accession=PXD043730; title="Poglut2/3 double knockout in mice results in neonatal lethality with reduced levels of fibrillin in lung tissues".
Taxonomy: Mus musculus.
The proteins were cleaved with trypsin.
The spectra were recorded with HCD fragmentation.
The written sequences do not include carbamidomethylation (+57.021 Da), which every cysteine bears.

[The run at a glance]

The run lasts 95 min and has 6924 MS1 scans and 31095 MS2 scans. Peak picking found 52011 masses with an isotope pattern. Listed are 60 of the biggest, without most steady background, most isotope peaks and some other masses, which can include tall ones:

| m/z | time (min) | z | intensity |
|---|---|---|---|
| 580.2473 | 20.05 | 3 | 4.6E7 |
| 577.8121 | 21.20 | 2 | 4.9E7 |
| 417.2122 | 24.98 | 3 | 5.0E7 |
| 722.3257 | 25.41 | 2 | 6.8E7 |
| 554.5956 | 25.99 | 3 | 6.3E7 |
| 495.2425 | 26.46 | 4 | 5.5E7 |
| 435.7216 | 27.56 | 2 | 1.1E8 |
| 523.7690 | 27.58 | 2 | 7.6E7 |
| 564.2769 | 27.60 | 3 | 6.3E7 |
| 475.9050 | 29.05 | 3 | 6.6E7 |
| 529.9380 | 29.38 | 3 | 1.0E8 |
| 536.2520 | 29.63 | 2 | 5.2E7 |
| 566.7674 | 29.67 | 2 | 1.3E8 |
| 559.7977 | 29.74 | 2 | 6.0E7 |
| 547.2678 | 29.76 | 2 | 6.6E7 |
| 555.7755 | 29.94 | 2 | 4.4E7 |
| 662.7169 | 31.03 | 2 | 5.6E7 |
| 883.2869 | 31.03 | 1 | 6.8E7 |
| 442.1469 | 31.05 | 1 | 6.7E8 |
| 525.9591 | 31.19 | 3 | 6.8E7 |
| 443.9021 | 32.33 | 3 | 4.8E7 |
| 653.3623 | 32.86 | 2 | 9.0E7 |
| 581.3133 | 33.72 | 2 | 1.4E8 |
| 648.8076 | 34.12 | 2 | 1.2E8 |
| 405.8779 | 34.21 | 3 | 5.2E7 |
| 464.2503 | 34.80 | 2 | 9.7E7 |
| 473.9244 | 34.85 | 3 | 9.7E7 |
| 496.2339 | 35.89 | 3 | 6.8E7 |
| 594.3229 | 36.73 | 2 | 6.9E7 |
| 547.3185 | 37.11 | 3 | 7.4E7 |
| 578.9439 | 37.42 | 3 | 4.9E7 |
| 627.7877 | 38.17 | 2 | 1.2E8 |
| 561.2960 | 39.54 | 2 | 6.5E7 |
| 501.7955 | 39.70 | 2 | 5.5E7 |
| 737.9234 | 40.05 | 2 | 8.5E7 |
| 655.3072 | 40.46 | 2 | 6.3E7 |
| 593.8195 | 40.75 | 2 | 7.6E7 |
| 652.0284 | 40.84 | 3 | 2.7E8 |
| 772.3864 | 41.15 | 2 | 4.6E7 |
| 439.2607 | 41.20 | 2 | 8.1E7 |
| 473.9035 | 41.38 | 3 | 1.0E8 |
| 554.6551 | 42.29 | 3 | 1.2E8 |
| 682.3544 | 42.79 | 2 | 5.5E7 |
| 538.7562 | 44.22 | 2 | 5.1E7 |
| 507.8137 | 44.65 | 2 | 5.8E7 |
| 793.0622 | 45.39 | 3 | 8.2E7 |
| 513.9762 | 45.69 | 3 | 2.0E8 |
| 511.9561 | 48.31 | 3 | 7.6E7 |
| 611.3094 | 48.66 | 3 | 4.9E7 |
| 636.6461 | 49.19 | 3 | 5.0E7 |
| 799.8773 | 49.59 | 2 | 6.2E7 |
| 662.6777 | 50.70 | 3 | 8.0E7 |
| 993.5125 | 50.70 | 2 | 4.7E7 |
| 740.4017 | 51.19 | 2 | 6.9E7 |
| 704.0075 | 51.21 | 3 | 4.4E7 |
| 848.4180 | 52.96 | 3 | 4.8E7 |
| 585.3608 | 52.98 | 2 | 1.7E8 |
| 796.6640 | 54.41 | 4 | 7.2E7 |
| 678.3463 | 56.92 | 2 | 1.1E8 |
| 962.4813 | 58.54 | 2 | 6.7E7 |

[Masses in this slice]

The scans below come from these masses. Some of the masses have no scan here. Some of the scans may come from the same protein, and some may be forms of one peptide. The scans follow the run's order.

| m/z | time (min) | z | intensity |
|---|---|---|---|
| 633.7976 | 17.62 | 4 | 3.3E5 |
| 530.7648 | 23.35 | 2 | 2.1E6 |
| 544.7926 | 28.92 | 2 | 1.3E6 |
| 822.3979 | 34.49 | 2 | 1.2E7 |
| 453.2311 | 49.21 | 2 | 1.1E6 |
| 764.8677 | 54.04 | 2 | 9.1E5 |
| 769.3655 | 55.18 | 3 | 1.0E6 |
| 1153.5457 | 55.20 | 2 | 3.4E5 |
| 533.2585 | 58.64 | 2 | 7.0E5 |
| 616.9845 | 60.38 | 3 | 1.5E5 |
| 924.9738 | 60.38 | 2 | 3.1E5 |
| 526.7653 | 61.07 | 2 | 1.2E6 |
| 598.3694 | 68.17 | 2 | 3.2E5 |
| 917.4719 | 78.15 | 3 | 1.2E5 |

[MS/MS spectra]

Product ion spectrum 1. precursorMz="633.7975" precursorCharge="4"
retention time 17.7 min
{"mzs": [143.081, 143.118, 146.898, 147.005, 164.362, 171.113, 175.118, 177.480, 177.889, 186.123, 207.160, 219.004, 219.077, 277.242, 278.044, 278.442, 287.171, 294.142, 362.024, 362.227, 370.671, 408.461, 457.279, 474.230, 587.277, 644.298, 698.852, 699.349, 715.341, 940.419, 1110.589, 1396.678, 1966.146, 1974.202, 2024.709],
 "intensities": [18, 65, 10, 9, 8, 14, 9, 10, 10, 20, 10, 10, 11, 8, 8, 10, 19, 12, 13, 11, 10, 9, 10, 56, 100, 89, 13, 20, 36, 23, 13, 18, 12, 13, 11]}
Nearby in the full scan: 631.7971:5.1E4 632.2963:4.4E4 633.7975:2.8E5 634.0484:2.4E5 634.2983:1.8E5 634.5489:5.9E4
Leading candidate: none found

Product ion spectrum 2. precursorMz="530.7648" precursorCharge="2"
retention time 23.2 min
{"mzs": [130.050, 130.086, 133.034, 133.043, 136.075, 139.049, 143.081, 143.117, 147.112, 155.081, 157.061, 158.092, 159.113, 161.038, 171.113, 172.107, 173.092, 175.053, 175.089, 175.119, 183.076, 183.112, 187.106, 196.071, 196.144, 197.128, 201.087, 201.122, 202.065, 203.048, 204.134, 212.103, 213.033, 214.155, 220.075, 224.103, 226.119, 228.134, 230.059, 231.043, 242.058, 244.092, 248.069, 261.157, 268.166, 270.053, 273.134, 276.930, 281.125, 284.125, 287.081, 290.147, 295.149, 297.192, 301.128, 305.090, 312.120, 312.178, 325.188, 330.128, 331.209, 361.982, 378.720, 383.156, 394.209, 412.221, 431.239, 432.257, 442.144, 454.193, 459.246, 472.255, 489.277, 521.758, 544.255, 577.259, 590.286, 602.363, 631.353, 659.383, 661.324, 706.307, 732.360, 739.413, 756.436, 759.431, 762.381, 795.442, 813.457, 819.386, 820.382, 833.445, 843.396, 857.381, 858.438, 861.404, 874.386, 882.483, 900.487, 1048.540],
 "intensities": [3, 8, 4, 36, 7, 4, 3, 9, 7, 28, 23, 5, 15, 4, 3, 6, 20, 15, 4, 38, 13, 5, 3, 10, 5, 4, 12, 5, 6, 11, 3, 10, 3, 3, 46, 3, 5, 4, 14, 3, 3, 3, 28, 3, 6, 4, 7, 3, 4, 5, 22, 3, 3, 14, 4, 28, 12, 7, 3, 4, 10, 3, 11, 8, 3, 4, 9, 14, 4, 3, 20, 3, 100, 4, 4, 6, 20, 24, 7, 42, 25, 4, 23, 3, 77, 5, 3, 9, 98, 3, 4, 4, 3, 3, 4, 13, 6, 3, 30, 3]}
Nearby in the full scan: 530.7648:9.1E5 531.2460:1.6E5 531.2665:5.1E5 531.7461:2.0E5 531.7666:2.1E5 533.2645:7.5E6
Leading candidate: CSGPGLGTGVR
ID confidence: 99%
Could also be: none
From: Filamin-C (Flnc, Q8VHX6)
Explained peaks: {"a1": 133.043, "int. GL-CO": 143.117, "int. GP": 155.081, "y1-NH3": 158.092, "int. GL": 171.113, "y1": 175.119, "int. GPG": 212.103, "a2": 220.075, "int. GLG": 228.134, "b2-H2O": 230.059, "b2": 248.069, "int. PGL": 268.166, "b3-H2O": 287.081, "b3": 305.090, "int. GPGL": 325.188, "y3": 331.209, "y8++": 378.720, "y4": 432.257, "y5-NH3": 472.255, "y5": 489.277, "precursor-H2O++": 521.758, "y6": 602.363, "y7": 659.383, "y8-NH3": 739.413, "y8": 756.436, "y9-H2O": 795.442, "y9": 813.457, "y10-H2O": 882.483, "y10": 900.487}

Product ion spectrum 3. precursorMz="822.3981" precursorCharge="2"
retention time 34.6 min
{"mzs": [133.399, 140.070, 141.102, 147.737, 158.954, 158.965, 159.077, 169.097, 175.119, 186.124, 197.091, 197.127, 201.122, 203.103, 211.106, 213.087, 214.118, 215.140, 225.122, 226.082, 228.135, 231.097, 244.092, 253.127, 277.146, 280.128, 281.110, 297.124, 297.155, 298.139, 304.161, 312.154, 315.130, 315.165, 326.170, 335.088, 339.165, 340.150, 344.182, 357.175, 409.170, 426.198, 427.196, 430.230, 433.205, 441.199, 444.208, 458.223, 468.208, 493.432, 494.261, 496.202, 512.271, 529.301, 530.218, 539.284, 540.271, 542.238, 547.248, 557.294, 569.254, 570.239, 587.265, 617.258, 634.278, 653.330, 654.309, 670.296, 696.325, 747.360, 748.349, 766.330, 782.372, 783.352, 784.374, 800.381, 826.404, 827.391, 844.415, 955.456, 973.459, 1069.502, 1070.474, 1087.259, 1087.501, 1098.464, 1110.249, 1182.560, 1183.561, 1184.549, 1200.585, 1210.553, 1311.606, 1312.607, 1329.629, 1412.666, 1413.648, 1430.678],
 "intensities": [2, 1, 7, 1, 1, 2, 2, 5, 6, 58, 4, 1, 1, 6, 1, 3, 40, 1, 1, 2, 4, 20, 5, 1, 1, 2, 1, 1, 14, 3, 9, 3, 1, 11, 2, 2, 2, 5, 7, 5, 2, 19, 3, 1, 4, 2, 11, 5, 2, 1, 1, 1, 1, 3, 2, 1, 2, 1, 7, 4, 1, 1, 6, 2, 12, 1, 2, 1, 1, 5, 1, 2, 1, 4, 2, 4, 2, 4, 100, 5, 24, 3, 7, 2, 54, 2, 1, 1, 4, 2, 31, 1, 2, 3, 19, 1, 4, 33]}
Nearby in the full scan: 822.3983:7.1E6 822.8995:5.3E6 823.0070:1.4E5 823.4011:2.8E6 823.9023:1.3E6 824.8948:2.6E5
Leading candidate: NVTELNEPLSNEER
ID confidence: 99%
Could also be: none
From: 14-3-3 protein gamma (Ywhag, P61982)
Explained peaks: {"y1": 175.119, "a2": 186.124, "b2-NH3": 197.091, "int. VT": 201.122, "int. TE-CO": 203.103, "int. TE-H2O": 213.087, "b2": 214.118, "int. NE-H2O": 226.082, "int. LN": 228.135, "int. TE": 231.097, "int. NE": 244.092, "b3-H2O": 297.155, "b3-NH3": 298.139, "y2": 304.161, "b3": 315.165, "int. TEL-H2O": 326.170, "int. ELN-H2O": 339.165, "int. TEL": 344.182, "int. ELN": 357.175, "b4-H2O": 426.198, "y3": 433.205, "b4": 444.208, "int. TELN": 458.223, "a5": 529.301, "y4-NH3": 530.218, "b5-H2O": 539.284, "b5-NH3": 540.271, "y4": 547.248, "b5": 557.294, "y5-NH3": 617.258, "y5": 634.278, "b6-H2O": 653.330, "b6-NH3": 654.309, "y6": 747.360, "b7-H2O": 782.372, "b7-NH3": 783.352, "b7": 800.381, "y7-H2O": 826.404, "y7-NH3": 827.391, "y7": 844.415, "y8-H2O": 955.456, "y8": 973.459, "y9-NH3": 1070.474, "y9": 1087.501, "y10-NH3": 1183.561, "y10": 1200.585, "y11-H2O": 1311.606, "y11-NH3": 1312.607, "y11": 1329.629, "y12-H2O": 1412.666, "y12-NH3": 1413.648, "y12": 1430.678}

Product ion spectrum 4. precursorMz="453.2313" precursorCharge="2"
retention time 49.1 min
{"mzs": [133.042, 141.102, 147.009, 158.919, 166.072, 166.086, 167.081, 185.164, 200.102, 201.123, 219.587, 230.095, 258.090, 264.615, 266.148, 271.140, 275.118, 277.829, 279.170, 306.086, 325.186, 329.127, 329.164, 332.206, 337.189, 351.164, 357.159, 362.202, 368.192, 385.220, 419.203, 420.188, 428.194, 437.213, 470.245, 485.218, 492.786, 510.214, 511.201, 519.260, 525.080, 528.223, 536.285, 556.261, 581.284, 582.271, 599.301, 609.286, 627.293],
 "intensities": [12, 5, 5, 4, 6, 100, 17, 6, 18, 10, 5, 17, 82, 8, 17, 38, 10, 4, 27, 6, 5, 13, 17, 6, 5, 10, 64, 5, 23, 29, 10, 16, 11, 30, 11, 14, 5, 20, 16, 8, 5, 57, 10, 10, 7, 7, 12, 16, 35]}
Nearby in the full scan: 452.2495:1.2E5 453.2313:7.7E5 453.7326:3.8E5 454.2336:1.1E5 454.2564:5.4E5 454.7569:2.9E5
Leading candidate: QAAPCVLF
ID confidence: 99%
Could also be: none
From: Transitional endoplasmic reticulum ATPase (Vcp, Q01853)
Explained peaks: {"imm(C(cam))": 133.042, "y1": 166.086, "b2": 200.102, "int. PC-CO": 230.095, "int. PC": 258.090, "b3": 271.140, "y2": 279.170, "int. APC": 329.127, "b4-NH3": 351.164, "int. PCV": 357.159, "b4": 368.192, "int. APCV": 428.194, "int. PCVL": 470.245, "b5-H2O": 510.214, "b5-NH3": 511.201, "b5": 528.223, "b6-H2O": 609.286, "b6": 627.293}

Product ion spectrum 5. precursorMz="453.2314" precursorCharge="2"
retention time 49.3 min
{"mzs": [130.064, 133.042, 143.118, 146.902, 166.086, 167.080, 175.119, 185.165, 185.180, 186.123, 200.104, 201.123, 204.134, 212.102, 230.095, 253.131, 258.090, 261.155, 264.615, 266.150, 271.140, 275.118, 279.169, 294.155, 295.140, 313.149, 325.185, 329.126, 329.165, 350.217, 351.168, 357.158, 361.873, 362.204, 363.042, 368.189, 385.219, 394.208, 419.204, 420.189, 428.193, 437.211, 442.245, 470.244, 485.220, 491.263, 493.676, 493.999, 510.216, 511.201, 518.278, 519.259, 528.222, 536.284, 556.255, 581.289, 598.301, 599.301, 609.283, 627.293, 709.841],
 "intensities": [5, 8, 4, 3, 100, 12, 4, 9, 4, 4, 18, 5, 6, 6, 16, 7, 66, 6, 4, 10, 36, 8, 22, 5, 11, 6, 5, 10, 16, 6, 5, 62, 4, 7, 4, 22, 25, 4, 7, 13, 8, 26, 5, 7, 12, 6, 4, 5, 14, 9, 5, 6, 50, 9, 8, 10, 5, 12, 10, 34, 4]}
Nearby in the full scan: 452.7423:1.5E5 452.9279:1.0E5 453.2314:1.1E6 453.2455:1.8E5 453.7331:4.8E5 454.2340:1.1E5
Same precursor as scan 4 and at about the same time. The peaks in common include that scan's b2, b3, b4, b5, b6, y1 and y2.
Leading candidate: QAAPCVLF
ID confidence: 99%
Could also be: none
From: Transitional endoplasmic reticulum ATPase (Vcp, Q01853)
Explained peaks: {"imm(C(cam))": 133.042, "y1": 166.086, "b2": 200.104, "b3-H2O": 253.131, "b3": 271.140, "y2": 279.169, "int. APC": 329.126, "b4-NH3": 351.168, "int. PCV": 357.158, "b4": 368.189, "int. APCV": 428.193, "int. PCVL": 470.244, "b5-H2O": 510.216, "b5-NH3": 511.201, "b5": 528.222, "b6-H2O": 609.283, "b6": 627.293}

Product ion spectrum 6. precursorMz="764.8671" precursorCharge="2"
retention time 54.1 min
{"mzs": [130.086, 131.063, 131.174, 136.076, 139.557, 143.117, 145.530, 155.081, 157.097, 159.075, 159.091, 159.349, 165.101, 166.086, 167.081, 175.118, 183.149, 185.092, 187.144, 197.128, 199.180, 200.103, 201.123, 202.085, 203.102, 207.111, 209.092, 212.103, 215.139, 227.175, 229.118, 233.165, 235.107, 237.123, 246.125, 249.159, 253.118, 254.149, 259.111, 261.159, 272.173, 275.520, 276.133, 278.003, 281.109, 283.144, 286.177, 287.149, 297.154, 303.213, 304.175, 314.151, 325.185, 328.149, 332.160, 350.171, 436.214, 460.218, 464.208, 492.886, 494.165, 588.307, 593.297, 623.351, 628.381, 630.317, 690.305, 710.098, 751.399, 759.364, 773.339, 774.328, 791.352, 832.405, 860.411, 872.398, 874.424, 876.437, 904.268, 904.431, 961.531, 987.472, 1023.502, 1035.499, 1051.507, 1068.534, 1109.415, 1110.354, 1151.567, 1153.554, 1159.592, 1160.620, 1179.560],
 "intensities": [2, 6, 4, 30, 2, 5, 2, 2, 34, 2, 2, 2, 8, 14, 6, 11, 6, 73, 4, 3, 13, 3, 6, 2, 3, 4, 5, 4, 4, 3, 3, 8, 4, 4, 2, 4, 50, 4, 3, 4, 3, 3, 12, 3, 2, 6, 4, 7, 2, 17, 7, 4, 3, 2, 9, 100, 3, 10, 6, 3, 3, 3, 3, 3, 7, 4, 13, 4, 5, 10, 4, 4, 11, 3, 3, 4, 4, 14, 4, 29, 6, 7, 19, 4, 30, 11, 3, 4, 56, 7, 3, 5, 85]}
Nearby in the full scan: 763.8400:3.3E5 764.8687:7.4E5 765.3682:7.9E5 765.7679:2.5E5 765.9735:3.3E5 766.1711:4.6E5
Leading candidate: FRCPETLFQPSF
ID confidence: 99%
Could also be: none
From: Actin, aortic smooth muscle (Acta2, P62737) (or a close relative)
Explained peaks: {"int. PS-CO": 157.097, "y1": 166.086, "int. PS-H2O": 167.081, "int. PS": 185.092, "int. TL-CO": 187.144, "int. TL-H2O": 197.128, "int. TL": 215.139, "int. LF-CO": 233.165, "y2-H2O": 235.107, "y2": 253.118, "int. LF": 261.159, "int. FQ": 276.133, "b2-NH3": 287.149, "b2": 304.175, "int. PET": 328.149, "y3-H2O": 332.160, "y3": 350.171, "a3": 436.214, "y4-H2O": 460.218, "b3": 464.208, "int. PETLF": 588.307, "b5": 690.305, "b6-H2O": 773.339, "b6-NH3": 774.328, "b6": 791.352, "a7": 876.437, "b7": 904.431, "a8": 1023.502, "b8": 1051.507, "a9": 1151.567, "b9": 1179.560}

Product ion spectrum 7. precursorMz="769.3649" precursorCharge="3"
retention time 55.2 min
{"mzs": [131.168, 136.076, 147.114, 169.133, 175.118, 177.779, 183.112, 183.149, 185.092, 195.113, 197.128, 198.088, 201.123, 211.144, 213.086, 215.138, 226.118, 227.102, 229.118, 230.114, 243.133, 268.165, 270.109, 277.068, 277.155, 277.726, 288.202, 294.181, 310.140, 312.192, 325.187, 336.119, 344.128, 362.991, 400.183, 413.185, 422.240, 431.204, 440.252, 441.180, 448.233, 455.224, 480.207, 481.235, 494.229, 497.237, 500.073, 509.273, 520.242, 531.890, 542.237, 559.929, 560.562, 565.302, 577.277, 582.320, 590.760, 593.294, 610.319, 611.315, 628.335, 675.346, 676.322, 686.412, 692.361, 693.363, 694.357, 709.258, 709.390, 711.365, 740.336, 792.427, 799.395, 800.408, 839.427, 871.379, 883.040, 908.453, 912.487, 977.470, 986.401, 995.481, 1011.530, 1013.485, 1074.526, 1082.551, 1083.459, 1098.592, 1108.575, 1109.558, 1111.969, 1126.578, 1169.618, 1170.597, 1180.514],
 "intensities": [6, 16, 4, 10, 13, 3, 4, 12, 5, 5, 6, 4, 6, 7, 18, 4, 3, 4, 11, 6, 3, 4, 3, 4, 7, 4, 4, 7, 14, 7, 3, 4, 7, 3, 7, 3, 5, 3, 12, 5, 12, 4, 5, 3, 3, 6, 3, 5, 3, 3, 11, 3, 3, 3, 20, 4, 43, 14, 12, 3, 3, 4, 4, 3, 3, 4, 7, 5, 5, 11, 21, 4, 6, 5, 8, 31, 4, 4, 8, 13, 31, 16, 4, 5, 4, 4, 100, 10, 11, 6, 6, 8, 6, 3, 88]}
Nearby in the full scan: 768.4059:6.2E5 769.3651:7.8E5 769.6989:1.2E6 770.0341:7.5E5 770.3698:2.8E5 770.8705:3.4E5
Leading candidate: LDGNPLTQSSLPPDMYECLR
ID confidence: 99%
Could also be: none
From: Lumican (Lum, P51885)
Explained peaks: {"imm(Y)": 136.076, "y1": 175.118, "int. PL-CO": 183.149, "int. PD-CO": 185.092, "int. PP": 195.113, "int. LT-H2O": 197.128, "a2": 201.123, "int. PL": 211.144, "int. PD": 213.086, "int. LT": 215.138, "b2": 229.118, "int. TQ": 230.114, "y2": 288.202, "int. PLT-H2O": 294.181, "int. PPD": 310.140, "int. PLT": 312.192, "int. NPL": 325.187, "int. PDM": 344.128, "b4": 400.183, "y3-NH3": 431.204, "int. PLTQ": 440.252, "int. PPDM": 441.180, "y3": 448.233, "b5-NH3": 480.207, "b5": 497.237, "y8++": 542.237, "y4": 577.277, "a6": 582.320, "y9++": 590.760, "b6-NH3": 593.294, "b6": 610.319, "b7-H2O": 693.363, "b7": 711.365, "y5": 740.336, "b8": 839.427, "y6": 871.379, "b9-H2O": 908.453, "y7": 986.401, "b10-H2O": 995.481, "b10": 1013.485, "y8": 1083.459, "b11-H2O": 1108.575, "b11-NH3": 1109.558, "b11": 1126.578, "y9": 1180.514}

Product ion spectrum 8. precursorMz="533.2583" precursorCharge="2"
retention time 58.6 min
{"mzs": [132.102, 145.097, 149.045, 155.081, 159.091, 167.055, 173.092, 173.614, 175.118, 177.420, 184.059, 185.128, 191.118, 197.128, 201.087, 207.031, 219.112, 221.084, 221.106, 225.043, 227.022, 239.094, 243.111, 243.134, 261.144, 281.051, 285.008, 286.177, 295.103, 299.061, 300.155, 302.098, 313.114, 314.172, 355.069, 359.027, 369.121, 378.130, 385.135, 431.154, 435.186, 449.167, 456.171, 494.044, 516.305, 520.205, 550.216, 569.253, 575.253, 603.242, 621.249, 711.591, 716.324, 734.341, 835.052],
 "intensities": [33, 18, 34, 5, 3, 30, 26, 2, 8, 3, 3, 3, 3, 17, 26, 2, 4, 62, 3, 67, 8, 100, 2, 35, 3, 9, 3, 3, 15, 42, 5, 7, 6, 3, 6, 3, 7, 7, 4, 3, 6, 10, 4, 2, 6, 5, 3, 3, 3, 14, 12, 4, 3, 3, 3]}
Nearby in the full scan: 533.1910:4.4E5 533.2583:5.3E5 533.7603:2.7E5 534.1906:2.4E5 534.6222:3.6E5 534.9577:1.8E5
Leading candidate: TAFDDAIAEL
ID confidence: 99%
Could also be: none
From: 14-3-3 protein gamma (Ywhag, P61982)
Explained peaks: {"y1": 132.102, "a2": 145.097, "b2-H2O": 155.081, "b2": 173.092, "y2-H2O": 243.134, "y2": 261.144, "int. DAI": 300.155, "int. DDA": 302.098, "y3-H2O": 314.172, "int. FDD": 378.130, "b4": 435.186, "int. AFDD": 449.167, "y5": 516.305, "b5": 550.216, "b6-H2O": 603.242, "b6": 621.249, "b7-H2O": 716.324, "b7": 734.341}

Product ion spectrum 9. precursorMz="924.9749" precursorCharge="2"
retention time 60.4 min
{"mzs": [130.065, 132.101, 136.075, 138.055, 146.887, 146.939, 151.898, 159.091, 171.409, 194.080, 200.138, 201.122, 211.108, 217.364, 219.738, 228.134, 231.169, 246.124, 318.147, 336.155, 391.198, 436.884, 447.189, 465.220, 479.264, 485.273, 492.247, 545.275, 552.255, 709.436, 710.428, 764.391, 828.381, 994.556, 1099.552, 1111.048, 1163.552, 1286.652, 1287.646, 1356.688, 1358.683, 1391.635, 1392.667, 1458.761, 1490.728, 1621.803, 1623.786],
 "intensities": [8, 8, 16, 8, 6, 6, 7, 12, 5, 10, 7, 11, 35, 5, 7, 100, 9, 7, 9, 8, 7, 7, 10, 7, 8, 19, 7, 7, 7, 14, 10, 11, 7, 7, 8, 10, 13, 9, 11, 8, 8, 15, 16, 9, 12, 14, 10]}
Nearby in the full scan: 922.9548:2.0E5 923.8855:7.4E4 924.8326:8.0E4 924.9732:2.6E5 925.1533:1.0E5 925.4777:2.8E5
Leading candidate: VQYTAYEEGVHLVEVL
ID confidence: 99%
Could also be: none
From: Filamin-C (Flnc, Q8VHX6)
Explained peaks: {"y1": 132.101, "imm(Y)": 136.075, "a2": 200.138, "b2-NH3": 211.108, "b2": 228.134, "y2": 231.169, "int. YTA-H2O": 318.147, "int. YTA": 336.155, "b3": 391.198, "int. HLVE": 479.264, "b4": 492.247, "b5-H2O": 545.275, "y6": 709.436, "y9": 994.556, "y11": 1286.652, "y11 M+1": 1287.646, "y13": 1458.761, "y14": 1621.803}

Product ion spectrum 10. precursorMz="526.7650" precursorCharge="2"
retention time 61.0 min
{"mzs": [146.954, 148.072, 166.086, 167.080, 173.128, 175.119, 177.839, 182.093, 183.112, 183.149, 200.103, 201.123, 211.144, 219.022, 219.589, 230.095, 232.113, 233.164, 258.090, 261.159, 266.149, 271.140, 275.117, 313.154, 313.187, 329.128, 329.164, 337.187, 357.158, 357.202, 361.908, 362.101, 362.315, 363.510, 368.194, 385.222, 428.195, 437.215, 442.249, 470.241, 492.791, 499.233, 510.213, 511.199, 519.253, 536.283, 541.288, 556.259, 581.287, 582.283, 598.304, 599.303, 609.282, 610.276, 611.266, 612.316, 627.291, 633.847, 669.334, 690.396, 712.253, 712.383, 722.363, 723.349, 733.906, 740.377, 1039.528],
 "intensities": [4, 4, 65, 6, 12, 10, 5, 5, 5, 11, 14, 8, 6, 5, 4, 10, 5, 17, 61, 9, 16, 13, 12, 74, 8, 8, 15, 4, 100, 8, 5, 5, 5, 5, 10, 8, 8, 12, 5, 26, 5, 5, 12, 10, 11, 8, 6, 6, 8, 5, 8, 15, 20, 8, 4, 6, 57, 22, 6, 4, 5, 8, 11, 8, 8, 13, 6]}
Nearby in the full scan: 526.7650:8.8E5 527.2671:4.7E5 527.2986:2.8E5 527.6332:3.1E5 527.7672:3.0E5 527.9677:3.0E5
Relative to scan 5, the neutral mass is about 147.07 Da heavier. Recurring here: that scan's b2, b3, b4, b6 and y1.
Leading candidate: QAAPCVLFF
ID confidence: 99%
Could also be: none
From: Transitional endoplasmic reticulum ATPase (Vcp, Q01853)
Explained peaks: {"y1": 166.086, "b2-H2O": 182.093, "b2": 200.103, "b3": 271.140, "y2": 313.154, "int. APC": 329.128, "int. PCV": 357.158, "b4": 368.194, "int. APCV": 428.195, "int. PCVL": 470.241, "b5-H2O": 510.213, "b5-NH3": 511.199, "b6-H2O": 609.282, "b6": 627.291, "a7": 712.383, "b7-H2O": 722.363, "b7-NH3": 723.349, "b7": 740.377}

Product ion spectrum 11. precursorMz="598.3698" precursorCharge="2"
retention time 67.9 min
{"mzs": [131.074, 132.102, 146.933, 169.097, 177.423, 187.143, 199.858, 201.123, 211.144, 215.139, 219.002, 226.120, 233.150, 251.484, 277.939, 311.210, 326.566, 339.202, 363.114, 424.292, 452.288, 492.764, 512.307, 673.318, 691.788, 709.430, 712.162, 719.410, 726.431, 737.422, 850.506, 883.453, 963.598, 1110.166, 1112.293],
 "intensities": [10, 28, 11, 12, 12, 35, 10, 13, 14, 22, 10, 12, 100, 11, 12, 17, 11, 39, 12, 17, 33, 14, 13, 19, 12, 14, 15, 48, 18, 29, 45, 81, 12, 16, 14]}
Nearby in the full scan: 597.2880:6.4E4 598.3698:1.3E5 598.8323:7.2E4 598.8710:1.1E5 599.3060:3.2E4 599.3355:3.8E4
Leading candidate: LPAGLPTSLLTL
ID confidence: 99%
Could also be: none
From: Lumican (Lum, P51885)
Explained peaks: {"y1": 132.102, "int. PA": 169.097, "int. SL": 201.123, "b2": 211.144, "y2-H2O": 215.139, "int. PAG": 226.120, "y2": 233.150, "a4": 311.210, "b4": 339.202, "a5": 424.292, "b5": 452.288, "int. PTSLL": 512.307, "a8": 709.430, "b8-H2O": 719.410, "b8": 737.422, "b9": 850.506, "b10": 963.598}

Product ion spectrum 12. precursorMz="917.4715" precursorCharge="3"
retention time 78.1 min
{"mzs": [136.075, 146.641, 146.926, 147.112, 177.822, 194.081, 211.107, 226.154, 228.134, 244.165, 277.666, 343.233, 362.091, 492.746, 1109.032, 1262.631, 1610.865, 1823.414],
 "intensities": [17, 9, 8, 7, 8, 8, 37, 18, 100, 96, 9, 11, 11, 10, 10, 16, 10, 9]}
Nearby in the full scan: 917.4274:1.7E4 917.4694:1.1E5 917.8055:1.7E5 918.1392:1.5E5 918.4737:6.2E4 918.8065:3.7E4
Leading candidate: VQYTAYEEGVHLVEVLYDEVAVPK
ID confidence: 60%
Could also be: none
From: Filamin-C (Flnc, Q8VHX6), if the peptide is right
Explained peaks: {"imm(Y)": 136.075, "y1": 147.112, "b2-NH3": 211.107, "y2-H2O": 226.154, "b2": 228.134, "y2": 244.165, "y3": 343.233, "y14": 1610.865}

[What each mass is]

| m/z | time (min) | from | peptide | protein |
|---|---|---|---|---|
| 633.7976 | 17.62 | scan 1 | unknown | - |
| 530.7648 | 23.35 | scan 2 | CSGPGLGTGVR | Flnc |
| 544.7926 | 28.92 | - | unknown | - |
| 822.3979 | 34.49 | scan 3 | NVTELNEPLSNEER | Ywhag |
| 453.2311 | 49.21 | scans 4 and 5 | QAAPCVLF | Vcp |
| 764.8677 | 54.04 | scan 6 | FRCPETLFQPSF | Acta2 (or a close relative) |
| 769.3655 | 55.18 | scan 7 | LDGNPLTQSSLPPDMYECLR | Lum |
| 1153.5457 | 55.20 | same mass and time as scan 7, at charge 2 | LDGNPLTQSSLPPDMYECLR | Lum |
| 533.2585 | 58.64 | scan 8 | TAFDDAIAEL | Ywhag |
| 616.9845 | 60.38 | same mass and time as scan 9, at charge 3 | VQYTAYEEGVHLVEVL | Flnc |
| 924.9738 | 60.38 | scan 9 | VQYTAYEEGVHLVEVL | Flnc |
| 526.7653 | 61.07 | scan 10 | QAAPCVLFF | Vcp |
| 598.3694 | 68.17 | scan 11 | LPAGLPTSLLTL | Lum |
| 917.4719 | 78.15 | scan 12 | VQYTAYEEGVHLVEVLYDEVAVPK (uncertain) | Flnc, if the peptide is right |

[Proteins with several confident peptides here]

- Scans 2 and 9: 2 peptides of Filamin-C (Flnc, Q8VHX6). These scans cover residues 1315-1330 and 1449-1459 of its 2726 residues. Scan 12 may belong here too.
- Scans 3 and 8: 2 peptides of 14-3-3 protein gamma (Ywhag, P61982). These scans cover residues 29-42 and 199-208 of its 247 residues.
- Scans 4, 5 and 10: 2 peptides of Transitional endoplasmic reticulum ATPase (Vcp, Q01853). These scans cover residues 568-576 of its 806 residues.
- Scans 7 and 11: 2 peptides of Lumican (Lum, P51885). These scans cover residues 199-210 and 311-330 of its 338 residues.